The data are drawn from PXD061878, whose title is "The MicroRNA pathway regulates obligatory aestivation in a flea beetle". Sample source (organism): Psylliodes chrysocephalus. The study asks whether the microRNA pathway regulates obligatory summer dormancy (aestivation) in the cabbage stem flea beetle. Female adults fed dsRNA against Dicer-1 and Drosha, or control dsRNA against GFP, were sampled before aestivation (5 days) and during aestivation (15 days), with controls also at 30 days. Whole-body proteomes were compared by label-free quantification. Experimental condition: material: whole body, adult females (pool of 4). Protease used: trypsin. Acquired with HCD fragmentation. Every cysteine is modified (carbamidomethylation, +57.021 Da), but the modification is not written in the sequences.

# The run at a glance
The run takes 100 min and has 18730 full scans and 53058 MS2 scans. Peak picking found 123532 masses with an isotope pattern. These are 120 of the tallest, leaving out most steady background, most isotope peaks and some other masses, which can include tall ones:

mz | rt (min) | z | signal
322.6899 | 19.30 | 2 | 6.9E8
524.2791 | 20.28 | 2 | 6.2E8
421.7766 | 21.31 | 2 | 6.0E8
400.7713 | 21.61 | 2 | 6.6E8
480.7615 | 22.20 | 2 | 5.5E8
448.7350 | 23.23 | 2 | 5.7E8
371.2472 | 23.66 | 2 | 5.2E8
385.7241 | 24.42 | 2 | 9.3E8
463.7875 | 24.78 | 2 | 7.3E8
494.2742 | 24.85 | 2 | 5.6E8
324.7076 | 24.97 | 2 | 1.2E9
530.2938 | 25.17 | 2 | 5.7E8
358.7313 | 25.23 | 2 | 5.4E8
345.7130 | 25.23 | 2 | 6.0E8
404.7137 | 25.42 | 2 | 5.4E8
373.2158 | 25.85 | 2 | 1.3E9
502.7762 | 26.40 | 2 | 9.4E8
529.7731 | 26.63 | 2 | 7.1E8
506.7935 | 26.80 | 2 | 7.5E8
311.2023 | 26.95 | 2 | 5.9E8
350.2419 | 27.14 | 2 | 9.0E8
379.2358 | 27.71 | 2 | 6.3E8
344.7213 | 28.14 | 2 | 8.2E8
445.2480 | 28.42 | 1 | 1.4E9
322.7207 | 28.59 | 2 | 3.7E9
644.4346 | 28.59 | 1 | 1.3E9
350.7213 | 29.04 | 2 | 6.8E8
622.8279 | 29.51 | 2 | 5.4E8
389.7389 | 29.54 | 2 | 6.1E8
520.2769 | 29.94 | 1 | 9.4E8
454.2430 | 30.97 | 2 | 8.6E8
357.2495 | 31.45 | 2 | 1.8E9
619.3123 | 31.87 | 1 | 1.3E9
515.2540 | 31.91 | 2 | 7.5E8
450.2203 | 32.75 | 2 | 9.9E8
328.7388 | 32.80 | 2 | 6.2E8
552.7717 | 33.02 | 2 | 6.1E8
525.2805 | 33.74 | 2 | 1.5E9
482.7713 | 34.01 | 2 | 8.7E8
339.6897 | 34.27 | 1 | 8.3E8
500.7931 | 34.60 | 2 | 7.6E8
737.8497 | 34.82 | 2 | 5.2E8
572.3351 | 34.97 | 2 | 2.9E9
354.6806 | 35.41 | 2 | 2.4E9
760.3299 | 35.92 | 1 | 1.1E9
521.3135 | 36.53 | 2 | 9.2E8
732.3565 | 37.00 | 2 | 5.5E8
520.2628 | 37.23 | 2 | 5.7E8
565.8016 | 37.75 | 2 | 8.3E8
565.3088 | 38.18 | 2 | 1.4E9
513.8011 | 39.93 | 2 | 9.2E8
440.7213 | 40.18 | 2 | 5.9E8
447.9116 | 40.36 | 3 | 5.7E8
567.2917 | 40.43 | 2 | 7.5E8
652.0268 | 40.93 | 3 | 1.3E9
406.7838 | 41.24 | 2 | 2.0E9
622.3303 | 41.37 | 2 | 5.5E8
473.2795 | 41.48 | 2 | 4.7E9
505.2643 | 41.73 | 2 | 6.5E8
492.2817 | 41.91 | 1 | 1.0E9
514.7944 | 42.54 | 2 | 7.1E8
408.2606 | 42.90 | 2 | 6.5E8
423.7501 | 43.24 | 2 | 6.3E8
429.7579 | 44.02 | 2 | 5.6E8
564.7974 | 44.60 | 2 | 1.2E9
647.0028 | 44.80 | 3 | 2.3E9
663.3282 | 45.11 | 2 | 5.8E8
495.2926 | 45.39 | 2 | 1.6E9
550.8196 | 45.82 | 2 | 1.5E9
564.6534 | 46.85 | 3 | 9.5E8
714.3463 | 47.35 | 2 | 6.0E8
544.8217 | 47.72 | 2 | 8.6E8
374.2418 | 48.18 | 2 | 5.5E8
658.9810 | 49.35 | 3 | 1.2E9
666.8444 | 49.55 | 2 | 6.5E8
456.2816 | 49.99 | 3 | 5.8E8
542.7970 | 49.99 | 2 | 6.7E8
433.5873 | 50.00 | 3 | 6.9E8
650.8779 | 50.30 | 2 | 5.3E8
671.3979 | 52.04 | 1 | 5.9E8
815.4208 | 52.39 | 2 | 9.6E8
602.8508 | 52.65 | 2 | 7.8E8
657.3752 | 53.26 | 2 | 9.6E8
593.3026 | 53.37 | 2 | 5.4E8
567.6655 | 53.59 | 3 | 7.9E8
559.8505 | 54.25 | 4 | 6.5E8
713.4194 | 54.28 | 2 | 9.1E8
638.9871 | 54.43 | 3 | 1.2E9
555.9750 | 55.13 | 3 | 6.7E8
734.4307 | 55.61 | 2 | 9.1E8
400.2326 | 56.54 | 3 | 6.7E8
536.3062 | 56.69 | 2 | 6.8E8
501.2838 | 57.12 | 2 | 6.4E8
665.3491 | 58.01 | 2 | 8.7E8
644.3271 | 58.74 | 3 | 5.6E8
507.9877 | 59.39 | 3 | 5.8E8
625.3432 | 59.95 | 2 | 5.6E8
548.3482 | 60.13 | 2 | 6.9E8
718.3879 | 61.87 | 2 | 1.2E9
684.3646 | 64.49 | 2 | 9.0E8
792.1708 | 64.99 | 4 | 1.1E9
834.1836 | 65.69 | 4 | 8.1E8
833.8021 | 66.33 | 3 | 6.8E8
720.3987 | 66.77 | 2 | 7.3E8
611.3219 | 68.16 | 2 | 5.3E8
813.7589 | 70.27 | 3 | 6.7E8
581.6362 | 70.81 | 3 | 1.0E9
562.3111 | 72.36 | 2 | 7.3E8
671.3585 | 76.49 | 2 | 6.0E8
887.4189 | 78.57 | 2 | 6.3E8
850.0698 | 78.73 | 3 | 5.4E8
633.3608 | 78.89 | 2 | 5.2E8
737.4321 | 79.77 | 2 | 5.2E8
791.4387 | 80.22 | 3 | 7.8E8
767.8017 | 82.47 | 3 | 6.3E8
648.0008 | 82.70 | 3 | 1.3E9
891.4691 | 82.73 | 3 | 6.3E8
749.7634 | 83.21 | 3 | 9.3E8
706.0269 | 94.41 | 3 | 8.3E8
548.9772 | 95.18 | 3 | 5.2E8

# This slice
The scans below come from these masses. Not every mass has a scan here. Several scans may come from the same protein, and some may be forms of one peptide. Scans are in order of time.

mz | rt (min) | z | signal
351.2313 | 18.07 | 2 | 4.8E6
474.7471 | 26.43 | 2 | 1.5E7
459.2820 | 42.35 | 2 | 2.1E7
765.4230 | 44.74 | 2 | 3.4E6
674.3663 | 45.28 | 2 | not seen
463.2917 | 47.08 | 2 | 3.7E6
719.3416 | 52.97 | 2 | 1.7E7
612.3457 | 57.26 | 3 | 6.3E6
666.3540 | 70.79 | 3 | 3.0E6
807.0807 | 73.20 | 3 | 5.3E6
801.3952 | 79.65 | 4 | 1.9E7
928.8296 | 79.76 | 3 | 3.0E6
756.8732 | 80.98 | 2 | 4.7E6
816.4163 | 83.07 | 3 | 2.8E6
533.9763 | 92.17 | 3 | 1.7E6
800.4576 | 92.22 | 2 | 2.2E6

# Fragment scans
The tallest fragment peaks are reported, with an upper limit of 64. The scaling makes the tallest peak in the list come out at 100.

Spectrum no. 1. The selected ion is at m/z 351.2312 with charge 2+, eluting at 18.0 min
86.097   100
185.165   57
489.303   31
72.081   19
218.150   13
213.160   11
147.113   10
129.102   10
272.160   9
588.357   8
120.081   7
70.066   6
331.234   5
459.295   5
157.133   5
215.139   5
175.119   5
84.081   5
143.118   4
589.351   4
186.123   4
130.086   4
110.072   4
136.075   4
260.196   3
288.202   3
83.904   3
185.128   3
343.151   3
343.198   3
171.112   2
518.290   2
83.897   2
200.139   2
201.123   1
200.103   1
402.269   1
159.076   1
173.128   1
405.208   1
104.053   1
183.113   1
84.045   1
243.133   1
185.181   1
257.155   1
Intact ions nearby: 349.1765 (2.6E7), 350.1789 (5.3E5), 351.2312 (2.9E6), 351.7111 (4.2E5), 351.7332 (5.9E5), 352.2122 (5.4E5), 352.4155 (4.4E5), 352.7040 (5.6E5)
Sequence: LVSAIAK (95%)
Protein: Aminotransferase class I/classII large domain-containing protein (PSYICH_LOCUS2442, A0A9P0G679)
Ions assigned:
- immonium V, 72.081
- immonium K-17, 84.081
- immonium L/I, 86.097
- y1-18, 129.102
- y1-17, 130.086
- y1, 147.113
- int(AI-28), 157.133
- int(SA), 159.076
- int(AI), 185.128
- a2, 185.165
- y2-18, 200.139
- y2-17, 201.123
- b2, 213.160
- y2, 218.150
- int(SAI), 272.160
- y3, 331.234
- int(SAIA), 343.198
- y4, 402.269
- y5, 489.303

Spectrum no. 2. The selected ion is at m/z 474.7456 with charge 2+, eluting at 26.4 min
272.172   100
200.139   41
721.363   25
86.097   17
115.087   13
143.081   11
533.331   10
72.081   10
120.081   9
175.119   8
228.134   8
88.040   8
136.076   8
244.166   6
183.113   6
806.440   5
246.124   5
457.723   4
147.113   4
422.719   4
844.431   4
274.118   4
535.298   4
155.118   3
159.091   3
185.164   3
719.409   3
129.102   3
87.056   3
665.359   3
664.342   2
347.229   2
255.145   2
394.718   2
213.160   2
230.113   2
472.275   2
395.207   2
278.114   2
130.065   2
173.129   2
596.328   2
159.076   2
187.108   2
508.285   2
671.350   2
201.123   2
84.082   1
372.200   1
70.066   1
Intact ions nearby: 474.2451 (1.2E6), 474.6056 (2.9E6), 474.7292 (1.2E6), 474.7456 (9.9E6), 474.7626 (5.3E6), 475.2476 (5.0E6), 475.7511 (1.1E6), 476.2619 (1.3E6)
Sequence: NLGENFVR (90%)
Protein: Aminotransferase class I/classII large domain-containing protein (PSYICH_LOCUS2442, A0A9P0G679)
Ions assigned:
- immonium V, 72.081
- immonium L/I, 86.097
- a1, 87.056
- immonium F, 120.081
- y1, 175.119
- a2, 200.139
- b2, 228.134
- y4, 535.298
- y5, 664.342
- y6, 721.363

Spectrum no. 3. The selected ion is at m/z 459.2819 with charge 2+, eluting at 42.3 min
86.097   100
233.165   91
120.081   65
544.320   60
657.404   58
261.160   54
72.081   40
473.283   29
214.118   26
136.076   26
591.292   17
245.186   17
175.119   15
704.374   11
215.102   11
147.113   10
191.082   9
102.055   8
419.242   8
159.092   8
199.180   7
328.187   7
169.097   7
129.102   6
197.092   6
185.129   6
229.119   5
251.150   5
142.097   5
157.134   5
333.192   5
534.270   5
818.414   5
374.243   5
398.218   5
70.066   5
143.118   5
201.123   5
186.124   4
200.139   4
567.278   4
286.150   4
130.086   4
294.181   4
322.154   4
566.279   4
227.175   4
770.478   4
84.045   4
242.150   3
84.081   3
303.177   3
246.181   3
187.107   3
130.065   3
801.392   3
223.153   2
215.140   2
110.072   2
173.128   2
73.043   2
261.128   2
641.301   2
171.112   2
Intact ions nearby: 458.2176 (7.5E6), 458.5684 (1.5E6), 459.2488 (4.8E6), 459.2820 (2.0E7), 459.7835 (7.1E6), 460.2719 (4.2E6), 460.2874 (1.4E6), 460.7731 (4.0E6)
Sequence: FLIAGLQR (99%)
Protein: Saposin B-type domain-containing protein (PSYICH_LOCUS11030, A0A9P0D3A0)
Ions assigned:
- immonium Q-17, 84.045
- immonium L/I, 86.097
- immonium F, 120.081
- int(GL-28), 143.118
- int(IA-28), 157.134
- int(GL), 171.112
- y1, 175.119
- int(IA), 185.129
- int(LI-28), 199.180
- int(LI), 227.175
- a2, 233.165
- int(LQ), 242.150
- b2, 261.160
- y2-17, 286.150
- y2, 303.177
- b3, 374.243
- y4, 473.283
- y5, 544.320
- y6, 657.404

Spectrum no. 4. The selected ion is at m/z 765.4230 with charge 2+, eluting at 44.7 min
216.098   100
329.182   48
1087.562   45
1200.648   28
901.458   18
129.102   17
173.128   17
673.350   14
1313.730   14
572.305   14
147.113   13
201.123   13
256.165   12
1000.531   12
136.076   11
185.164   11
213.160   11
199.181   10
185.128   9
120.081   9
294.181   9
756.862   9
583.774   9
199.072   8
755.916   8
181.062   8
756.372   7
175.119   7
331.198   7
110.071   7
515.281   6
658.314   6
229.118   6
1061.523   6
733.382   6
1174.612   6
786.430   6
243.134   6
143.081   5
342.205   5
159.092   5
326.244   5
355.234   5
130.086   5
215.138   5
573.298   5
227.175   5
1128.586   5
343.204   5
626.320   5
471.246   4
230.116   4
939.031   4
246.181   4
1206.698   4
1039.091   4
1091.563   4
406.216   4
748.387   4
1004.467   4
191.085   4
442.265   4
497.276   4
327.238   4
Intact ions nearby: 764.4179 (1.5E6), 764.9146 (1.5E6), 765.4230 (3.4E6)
Sequence: SQIISVDITGPSPSK selected as M+1 (90%)
Protein: THO complex subunit 2 (PSYICH_LOCUS4757, A0A9P0CRP1)
Ions assigned:
- y1-18, 129.102
- y1-17, 130.086
- y1, 147.113
- int(IS-28), 173.128
- b2-17, 199.072
- int(II-28), 199.181
- int(IS), 201.123
- int(IT), 215.138
- b2, 216.098
- int(II), 227.175
- int(DI), 229.118
- b3, 329.182
- y3, 331.198
- int(QII), 355.234
- b4, 442.265
- y5-18, 497.276
- y5, 515.281
- y6, 572.305
- y7, 673.350
- prec-18^2, 755.916
- y8, 786.430
- y9, 901.458
- y10, 1000.531
- y11, 1087.562
- y12, 1200.648
- y13, 1313.730

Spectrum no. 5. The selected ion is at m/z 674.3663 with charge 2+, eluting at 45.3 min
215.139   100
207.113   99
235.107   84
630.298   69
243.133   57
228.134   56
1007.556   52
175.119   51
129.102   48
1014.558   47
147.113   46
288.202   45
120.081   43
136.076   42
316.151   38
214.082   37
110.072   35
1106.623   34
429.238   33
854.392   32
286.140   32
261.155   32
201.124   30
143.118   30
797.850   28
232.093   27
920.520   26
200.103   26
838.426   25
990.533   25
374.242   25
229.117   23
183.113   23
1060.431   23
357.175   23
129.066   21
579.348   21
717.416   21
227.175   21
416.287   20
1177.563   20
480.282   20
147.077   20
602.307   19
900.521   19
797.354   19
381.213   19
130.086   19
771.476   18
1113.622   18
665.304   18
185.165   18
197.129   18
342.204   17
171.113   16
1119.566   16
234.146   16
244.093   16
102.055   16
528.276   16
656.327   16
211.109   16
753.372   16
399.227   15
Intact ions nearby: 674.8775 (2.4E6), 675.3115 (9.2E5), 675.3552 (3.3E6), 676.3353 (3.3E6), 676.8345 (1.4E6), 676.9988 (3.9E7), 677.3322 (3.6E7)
Sequence: SFVNENIQGLVK (99%)
Protein: Tyrosine--tRNA ligase (PSYICH_LOCUS1925, A0A9P0G705)
Ions assigned:
- immonium E, 102.055
- immonium F, 120.081
- y1-18, 129.102
- y1-17, 130.086
- y1, 147.113
- a2, 207.113
- b2, 235.107
- int(ENI), 357.175
- y4, 416.287
- y7, 771.476
- y8, 900.521
- y9, 1014.558
- y10, 1113.622

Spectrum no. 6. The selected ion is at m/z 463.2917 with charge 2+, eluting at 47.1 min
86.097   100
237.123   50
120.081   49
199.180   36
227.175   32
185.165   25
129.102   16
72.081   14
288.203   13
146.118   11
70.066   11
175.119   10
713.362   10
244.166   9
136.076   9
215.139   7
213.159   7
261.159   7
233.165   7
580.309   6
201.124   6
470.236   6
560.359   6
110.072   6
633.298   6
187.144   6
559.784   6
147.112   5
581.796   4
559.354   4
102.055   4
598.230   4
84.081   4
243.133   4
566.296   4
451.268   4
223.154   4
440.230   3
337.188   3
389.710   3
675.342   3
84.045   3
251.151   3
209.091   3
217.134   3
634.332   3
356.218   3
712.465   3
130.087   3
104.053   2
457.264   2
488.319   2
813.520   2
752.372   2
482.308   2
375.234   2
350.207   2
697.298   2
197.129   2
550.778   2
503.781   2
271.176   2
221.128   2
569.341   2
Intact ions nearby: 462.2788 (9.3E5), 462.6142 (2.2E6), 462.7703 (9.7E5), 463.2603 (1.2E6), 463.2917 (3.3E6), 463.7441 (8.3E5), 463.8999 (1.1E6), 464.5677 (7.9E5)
Sequence: none found

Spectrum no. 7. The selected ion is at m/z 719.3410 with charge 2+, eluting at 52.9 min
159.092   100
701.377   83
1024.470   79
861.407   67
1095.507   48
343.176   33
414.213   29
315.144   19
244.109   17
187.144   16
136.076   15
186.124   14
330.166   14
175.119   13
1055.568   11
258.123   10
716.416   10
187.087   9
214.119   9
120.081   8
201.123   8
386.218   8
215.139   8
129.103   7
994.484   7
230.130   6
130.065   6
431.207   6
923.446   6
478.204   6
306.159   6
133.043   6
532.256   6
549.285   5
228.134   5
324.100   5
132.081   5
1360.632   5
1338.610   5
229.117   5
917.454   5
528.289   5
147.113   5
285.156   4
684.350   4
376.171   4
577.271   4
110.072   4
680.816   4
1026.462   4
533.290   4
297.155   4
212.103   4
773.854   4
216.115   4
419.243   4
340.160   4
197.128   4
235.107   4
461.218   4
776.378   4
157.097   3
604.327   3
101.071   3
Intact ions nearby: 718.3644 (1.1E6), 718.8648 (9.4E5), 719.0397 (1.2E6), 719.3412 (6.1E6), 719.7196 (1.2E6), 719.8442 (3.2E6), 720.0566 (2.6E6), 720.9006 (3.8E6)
Sequence: VGWAYCPANLMR (99%)
Protein: Aminotransferase class I/classII large domain-containing protein (PSYICH_LOCUS2442, A0A9P0G679)
Ions assigned:
- a2, 129.103
- immonium C(cam), 133.043
- immonium Y, 136.076
- b2, 157.097
- immonium W, 159.092
- y1, 175.119
- int(NL), 228.134
- int(WA-28), 230.130
- int(AY), 235.107
- int(GW), 244.109
- int(WA), 258.123
- y2, 306.159
- int(GWA), 315.144
- int(YC), 324.100
- b3, 343.176
- a4, 386.218
- b4, 414.213
- y3, 419.243
- y7^2, 431.207
- y4, 533.290
- a5, 549.285
- b5, 577.271
- y5, 604.327
- y6-17, 684.350
- y6, 701.377
- y7, 861.407
- y8, 1024.470
- y9, 1095.507
- y11, 1338.610

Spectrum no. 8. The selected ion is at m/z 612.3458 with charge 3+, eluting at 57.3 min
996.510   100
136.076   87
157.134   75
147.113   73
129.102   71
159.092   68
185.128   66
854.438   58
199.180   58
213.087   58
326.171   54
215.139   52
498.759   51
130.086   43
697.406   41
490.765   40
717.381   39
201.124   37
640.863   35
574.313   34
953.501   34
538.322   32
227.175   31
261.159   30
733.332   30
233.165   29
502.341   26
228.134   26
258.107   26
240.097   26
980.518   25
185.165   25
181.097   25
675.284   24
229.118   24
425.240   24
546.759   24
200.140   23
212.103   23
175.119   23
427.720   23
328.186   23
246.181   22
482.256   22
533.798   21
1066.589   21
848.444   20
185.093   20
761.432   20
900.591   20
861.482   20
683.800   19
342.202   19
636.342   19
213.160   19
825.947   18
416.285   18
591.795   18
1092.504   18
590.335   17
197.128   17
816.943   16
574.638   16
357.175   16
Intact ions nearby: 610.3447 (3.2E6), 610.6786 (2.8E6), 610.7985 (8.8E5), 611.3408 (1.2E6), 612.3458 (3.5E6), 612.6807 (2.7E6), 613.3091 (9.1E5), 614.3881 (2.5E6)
Sequence: LAE(+14.02)QVTLLVHGEDGLVK (80%)
Protein: Tyrosine--tRNA ligase (PSYICH_LOCUS1925, A0A9P0G705), if the peptide is right
Ions assigned:
- y1-18, 129.102
- y1-17, 130.086
- y1, 147.113
- a2, 157.134
- b2, 185.128
- y2, 246.181
- b3, 328.186
- y4, 416.285
- y8^2, 427.720
- y10^2, 533.798
- y11^2, 590.335
- y12^2, 640.863
- y7, 717.381
- y15-18^2, 816.943
- y15^2, 825.947
- y8, 854.438
- y16^2, 861.482
- y9, 953.501
- y10, 1066.589

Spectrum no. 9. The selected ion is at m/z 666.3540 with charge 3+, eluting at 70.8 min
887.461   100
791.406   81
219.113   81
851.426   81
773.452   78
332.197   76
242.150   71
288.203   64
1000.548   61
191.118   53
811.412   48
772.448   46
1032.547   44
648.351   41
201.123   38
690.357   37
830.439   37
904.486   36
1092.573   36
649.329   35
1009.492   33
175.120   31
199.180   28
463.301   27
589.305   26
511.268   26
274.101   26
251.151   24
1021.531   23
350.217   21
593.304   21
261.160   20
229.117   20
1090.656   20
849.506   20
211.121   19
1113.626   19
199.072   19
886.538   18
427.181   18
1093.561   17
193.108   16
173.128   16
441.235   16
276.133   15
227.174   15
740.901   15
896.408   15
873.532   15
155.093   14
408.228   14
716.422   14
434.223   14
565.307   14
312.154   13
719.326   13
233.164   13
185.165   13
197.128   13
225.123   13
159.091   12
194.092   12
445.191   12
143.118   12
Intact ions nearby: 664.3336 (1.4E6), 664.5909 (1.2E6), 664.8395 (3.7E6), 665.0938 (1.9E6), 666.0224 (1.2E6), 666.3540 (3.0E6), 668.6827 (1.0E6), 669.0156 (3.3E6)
Sequence: HLVITGDDLGALTTWDLR selected as M+1 (90%)
Ions assigned:
- immonium W, 159.091
- y1, 175.120
- int(LGA), 242.150
- b2, 251.151
- int(TGD), 274.101
- y2, 288.203
- b3, 350.217
- b4, 463.301
- b10^2, 511.268
- y4, 589.305
- y5, 690.357
- y6, 791.406
- b8, 851.426
- y7-17, 887.461
- y7, 904.486
- b10, 1021.531
- y9, 1032.547
- b11, 1092.573

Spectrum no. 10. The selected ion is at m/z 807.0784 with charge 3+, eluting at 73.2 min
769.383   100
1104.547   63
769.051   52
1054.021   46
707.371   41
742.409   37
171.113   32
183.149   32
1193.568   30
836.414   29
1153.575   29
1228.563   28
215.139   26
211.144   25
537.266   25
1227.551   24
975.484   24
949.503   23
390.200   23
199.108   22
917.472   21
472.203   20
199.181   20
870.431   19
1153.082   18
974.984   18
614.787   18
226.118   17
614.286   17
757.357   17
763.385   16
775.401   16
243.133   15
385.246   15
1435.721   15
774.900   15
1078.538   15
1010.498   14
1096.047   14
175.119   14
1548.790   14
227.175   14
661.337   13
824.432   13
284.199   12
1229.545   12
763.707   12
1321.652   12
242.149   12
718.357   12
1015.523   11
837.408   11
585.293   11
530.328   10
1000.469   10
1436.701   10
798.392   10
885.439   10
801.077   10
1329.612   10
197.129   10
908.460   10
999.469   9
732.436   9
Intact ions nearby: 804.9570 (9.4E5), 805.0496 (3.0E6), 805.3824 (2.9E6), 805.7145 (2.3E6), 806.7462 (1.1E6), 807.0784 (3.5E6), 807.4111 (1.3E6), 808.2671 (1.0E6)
Sequence: LPTSADWVLDKDELEGLFNEK (90%)
Protein: Aminotransferase class I/classII large domain-containing protein (PSYICH_LOCUS2442, A0A9P0G679)
Ions assigned:
- a2, 183.149
- b2, 211.144
- a3, 284.199
- y3, 390.200
- int(PTSAD), 472.203
- y4, 537.266
- b6, 585.293
- y11^2, 661.337
- y6, 707.371
- y20^3, 769.383
- y13^2, 775.401
- prec-18^3, 801.077
- y7, 836.414
- b8, 870.431
- b16^2, 885.439
- y8, 949.503
- y16^2, 975.484
- b18^2, 1015.523
- y9, 1078.538
- y19-18^2, 1096.047
- y20^2, 1153.575
- y10, 1193.568
- y11, 1321.652
- y12, 1436.701

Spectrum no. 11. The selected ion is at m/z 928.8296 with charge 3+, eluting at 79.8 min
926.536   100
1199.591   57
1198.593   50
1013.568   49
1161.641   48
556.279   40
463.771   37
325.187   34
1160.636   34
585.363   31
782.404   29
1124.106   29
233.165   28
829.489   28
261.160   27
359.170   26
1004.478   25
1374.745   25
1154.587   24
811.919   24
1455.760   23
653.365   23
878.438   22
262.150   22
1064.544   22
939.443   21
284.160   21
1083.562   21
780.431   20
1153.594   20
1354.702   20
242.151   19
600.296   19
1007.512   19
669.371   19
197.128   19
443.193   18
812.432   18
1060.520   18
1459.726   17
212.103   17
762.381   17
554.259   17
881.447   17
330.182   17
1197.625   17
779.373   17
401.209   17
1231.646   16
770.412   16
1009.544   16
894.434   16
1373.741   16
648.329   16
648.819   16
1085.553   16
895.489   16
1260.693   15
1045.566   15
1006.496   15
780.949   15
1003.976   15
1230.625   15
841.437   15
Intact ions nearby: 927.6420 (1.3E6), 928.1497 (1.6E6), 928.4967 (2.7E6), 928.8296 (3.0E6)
Sequence: IFSVIGNHESNPLNVFSPPFPDIIK selected as M+3 (40%); else IFSVIGN(+0.98)HESNPLNVFSPPFPDIIK selected as M+2 (25%); else IFSVIGNHESN(+0.98)PLNVFSPPFPDIIK selected as M+2 (15%); else IFSVIGNHESNPLN(+0.98)VFSPPFPDIIK selected as M+2 (10%)
Deamidation and a 13C precursor both add about 1 Da.
Protein: Saposin B-type domain-containing protein (PSYICH_LOCUS11030, A0A9P0D3A0)
Ions assigned, assuming the first:
- a2, 233.165
- b2, 261.160
- int(NPL), 325.187
- b3-18, 330.182
- y8^2, 463.771
- int(PPFPD), 554.259
- y5, 585.363
- b12^2, 648.329
- y7, 829.489
- y8, 926.536
- y9, 1013.568
- y10, 1160.636
- y10 isotope, 1161.641
- b11, 1198.593
- b11 isotope, 1199.591
- y12, 1373.741
- y12 isotope, 1374.745

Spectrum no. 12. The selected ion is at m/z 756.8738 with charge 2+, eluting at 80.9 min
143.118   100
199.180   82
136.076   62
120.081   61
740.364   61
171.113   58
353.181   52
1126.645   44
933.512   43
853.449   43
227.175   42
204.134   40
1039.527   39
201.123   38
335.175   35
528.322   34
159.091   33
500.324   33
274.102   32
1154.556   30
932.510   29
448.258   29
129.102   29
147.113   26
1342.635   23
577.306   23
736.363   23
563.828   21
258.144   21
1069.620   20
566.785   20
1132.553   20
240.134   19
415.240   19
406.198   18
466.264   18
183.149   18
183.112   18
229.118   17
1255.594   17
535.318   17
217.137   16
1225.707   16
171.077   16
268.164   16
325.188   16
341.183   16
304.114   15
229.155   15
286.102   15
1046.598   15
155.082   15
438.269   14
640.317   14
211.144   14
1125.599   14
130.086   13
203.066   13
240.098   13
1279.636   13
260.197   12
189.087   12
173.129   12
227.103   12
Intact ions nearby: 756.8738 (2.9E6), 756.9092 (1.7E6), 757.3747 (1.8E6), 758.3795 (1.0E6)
Sequence: GLSTDWLYELMGK (99%)
Protein: Saposin B-type domain-containing protein (PSYICH_LOCUS11030, A0A9P0D3A0)
Ions assigned:
- y1-18, 129.102
- y1-17, 130.086
- immonium Y, 136.076
- a2, 143.118
- y1, 147.113
- immonium W, 159.091
- b2, 171.113
- y2, 204.134
- b3-18, 240.134
- b3, 258.144
- int(STD-18), 286.102
- int(STD), 304.114
- y3, 335.175
- b4-18, 341.183
- int(LYE), 406.198
- y4, 448.258
- y5, 577.306
- y6, 740.364
- y7, 853.449
- y8, 1039.527
- y9, 1154.556
- y10, 1255.594
- y11, 1342.635

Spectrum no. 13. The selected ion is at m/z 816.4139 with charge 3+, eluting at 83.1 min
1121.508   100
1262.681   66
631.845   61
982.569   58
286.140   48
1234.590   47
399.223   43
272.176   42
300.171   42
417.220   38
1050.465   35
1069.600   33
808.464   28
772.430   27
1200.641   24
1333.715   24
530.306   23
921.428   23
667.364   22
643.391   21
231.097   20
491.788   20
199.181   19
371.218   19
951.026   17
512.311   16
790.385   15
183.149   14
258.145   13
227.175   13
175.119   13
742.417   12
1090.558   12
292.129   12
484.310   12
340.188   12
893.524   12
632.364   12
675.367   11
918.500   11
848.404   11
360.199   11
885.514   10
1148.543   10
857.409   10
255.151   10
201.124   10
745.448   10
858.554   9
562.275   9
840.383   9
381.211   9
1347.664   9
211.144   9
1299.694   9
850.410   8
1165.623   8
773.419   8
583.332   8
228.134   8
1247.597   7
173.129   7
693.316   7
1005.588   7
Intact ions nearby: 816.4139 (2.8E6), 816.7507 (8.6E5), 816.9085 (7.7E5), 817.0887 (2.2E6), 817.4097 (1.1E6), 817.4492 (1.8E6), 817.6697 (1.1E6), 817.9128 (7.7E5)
Sequence: ILNNESWYQVMSPIELIGGAGR (90%)
Protein: Tyrosine--tRNA ligase (PSYICH_LOCUS1925, A0A9P0G705)
Ions assigned:
- y1, 175.119
- a2, 199.181
- b2, 227.175
- int(IGG), 228.134
- int(PIE), 340.188
- y4, 360.199
- y5, 417.220
- y10^2, 491.788
- y6, 530.306
- y7, 643.391
- y8, 772.430
- b7-17, 840.383
- b7, 857.409
- y9, 885.514
- y10, 982.569
- y11, 1069.600
- b9, 1148.543
- y12, 1200.641
- b10, 1247.597

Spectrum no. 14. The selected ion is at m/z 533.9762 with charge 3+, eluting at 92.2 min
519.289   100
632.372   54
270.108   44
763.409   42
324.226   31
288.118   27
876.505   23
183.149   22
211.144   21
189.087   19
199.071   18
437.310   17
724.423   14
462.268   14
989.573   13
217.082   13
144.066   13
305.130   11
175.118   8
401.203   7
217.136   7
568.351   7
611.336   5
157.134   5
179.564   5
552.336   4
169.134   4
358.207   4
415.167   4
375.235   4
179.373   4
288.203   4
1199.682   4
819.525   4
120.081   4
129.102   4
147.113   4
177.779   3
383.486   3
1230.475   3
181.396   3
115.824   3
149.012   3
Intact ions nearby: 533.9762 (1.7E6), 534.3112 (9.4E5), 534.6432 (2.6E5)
Sequence: DTAIPLLLMLGSSLR (99%)
Protein: THO complex subunit 2 (PSYICH_LOCUS4757, A0A9P0CRP1)
Ions assigned:
- y1, 175.118
- int(IP-28), 183.149
- a2, 189.087
- b2-18, 199.071
- int(IP), 211.144
- b2, 217.082
- b3-18, 270.108
- b3, 288.118
- y2, 288.203
- int(IPL), 324.226
- y3-17, 358.207
- y3, 375.235
- b4, 401.203
- int(IPLL), 437.310
- y4, 462.268
- y5, 519.289
- int(PLLLM), 568.351
- b6, 611.336
- y6, 632.372
- b7, 724.423
- y7, 763.409
- y8, 876.505
- y9, 989.573

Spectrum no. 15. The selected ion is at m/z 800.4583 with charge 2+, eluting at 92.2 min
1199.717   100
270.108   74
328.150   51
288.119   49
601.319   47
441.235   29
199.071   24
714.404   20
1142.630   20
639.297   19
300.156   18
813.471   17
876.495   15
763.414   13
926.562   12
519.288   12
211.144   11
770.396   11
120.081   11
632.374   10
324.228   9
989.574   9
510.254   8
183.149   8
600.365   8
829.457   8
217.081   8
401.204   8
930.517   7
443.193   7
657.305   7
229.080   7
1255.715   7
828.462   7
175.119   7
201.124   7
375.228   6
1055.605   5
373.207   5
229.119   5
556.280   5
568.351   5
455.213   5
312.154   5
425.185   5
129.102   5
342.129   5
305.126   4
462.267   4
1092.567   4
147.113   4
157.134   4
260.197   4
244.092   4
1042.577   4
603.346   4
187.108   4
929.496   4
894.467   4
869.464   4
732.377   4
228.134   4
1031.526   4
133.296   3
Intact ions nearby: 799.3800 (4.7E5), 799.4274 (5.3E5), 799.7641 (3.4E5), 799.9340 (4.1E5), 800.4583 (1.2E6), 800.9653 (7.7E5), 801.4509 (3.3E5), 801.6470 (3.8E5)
The same neutral mass as scan 14, in a different charge state and at about the same time. Recurring here: scan 14's b4, y1, y4, y5, y6, y7, y8 and y9.
Sequence: DTAIPLLLMLGSSLR (99%)
Protein: THO complex subunit 2 (PSYICH_LOCUS4757, A0A9P0CRP1)
Ions assigned:
- y1, 175.119
- int(IP-28), 183.149
- b2-18, 199.071
- int(SL), 201.124
- int(IP), 211.144
- b2, 217.081
- b3-18, 270.108
- b3, 288.119
- int(IPL), 324.228
- y7-18^2, 373.207
- b4, 401.204
- y4, 462.267
- y5, 519.288
- int(PLLLM), 568.351
- y11^2, 600.365
- y6, 632.374
- y7, 763.414
- y8, 876.495
- y9, 989.574
- y11, 1199.717

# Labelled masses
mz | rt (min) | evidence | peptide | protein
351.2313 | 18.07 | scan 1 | LVSAIAK | Aminotransferase class I/classII large domain-containing protein (A0A9P0G679)
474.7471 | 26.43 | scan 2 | NLGENFVR | Aminotransferase class I/classII large domain-containing protein (A0A9P0G679)
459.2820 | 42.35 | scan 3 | FLIAGLQR | Saposin B-type domain-containing protein (A0A9P0D3A0)
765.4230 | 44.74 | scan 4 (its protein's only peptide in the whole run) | SQIISVDITGPSPSK selected as M+1 | THO complex subunit 2 (A0A9P0CRP1) (rests on one peptide)
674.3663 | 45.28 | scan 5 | SFVNENIQGLVK | Tyrosine--tRNA ligase (A0A9P0G705)
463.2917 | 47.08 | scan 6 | no label | -
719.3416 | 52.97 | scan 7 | VGWAYCPANLMR | Aminotransferase class I/classII large domain-containing protein (A0A9P0G679)
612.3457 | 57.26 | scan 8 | LAE(+14.02)QVTLLVHGEDGLVK (uncertain) | Tyrosine--tRNA ligase (A0A9P0G705), if the peptide is right
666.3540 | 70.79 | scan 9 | HLVITGDDLGALTTWDLR selected as M+1 | -
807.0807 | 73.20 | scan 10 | LPTSADWVLDKDELEGLFNEK | Aminotransferase class I/classII large domain-containing protein (A0A9P0G679)
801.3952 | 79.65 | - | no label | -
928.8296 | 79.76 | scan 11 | IFSVIGNHESNPLNVFSPPFPDIIK selected as M+3 (uncertain) | Saposin B-type domain-containing protein (A0A9P0D3A0)
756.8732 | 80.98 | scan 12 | GLSTDWLYELMGK | Saposin B-type domain-containing protein (A0A9P0D3A0)
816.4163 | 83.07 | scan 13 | ILNNESWYQVMSPIELIGGAGR | Tyrosine--tRNA ligase (A0A9P0G705)
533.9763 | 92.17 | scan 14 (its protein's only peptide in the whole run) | DTAIPLLLMLGSSLR | THO complex subunit 2 (A0A9P0CRP1) (rests on one peptide)
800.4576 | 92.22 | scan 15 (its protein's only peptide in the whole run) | DTAIPLLLMLGSSLR | THO complex subunit 2 (A0A9P0CRP1) (rests on one peptide)

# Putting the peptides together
- Scans 1, 2, 7 and 10: 4 peptides of Aminotransferase class I/classII large domain-containing protein (PSYICH_LOCUS2442, A0A9P0G679). These scans cover residues 108-114, 189-209, 291-302 and 425-432 of its 457 residues.
- Scans 3, 11 and 12: 3 peptides of Saposin B-type domain-containing protein (PSYICH_LOCUS11030, A0A9P0D3A0). These scans cover residues 176-183, 391-415 and 417-429 of its 693 residues.
- Scans 4, 14 and 15: 2 peptides of THO complex subunit 2 (PSYICH_LOCUS4757, A0A9P0CRP1). These scans cover residues 428-442 and 1242-1256 of its 1515 residues.
- Scans 5 and 13: 2 peptides of Tyrosine--tRNA ligase (PSYICH_LOCUS1925, A0A9P0G705). These scans cover residues 117-128 and 153-174 of its 459 residues. Scan 8 may belong here too.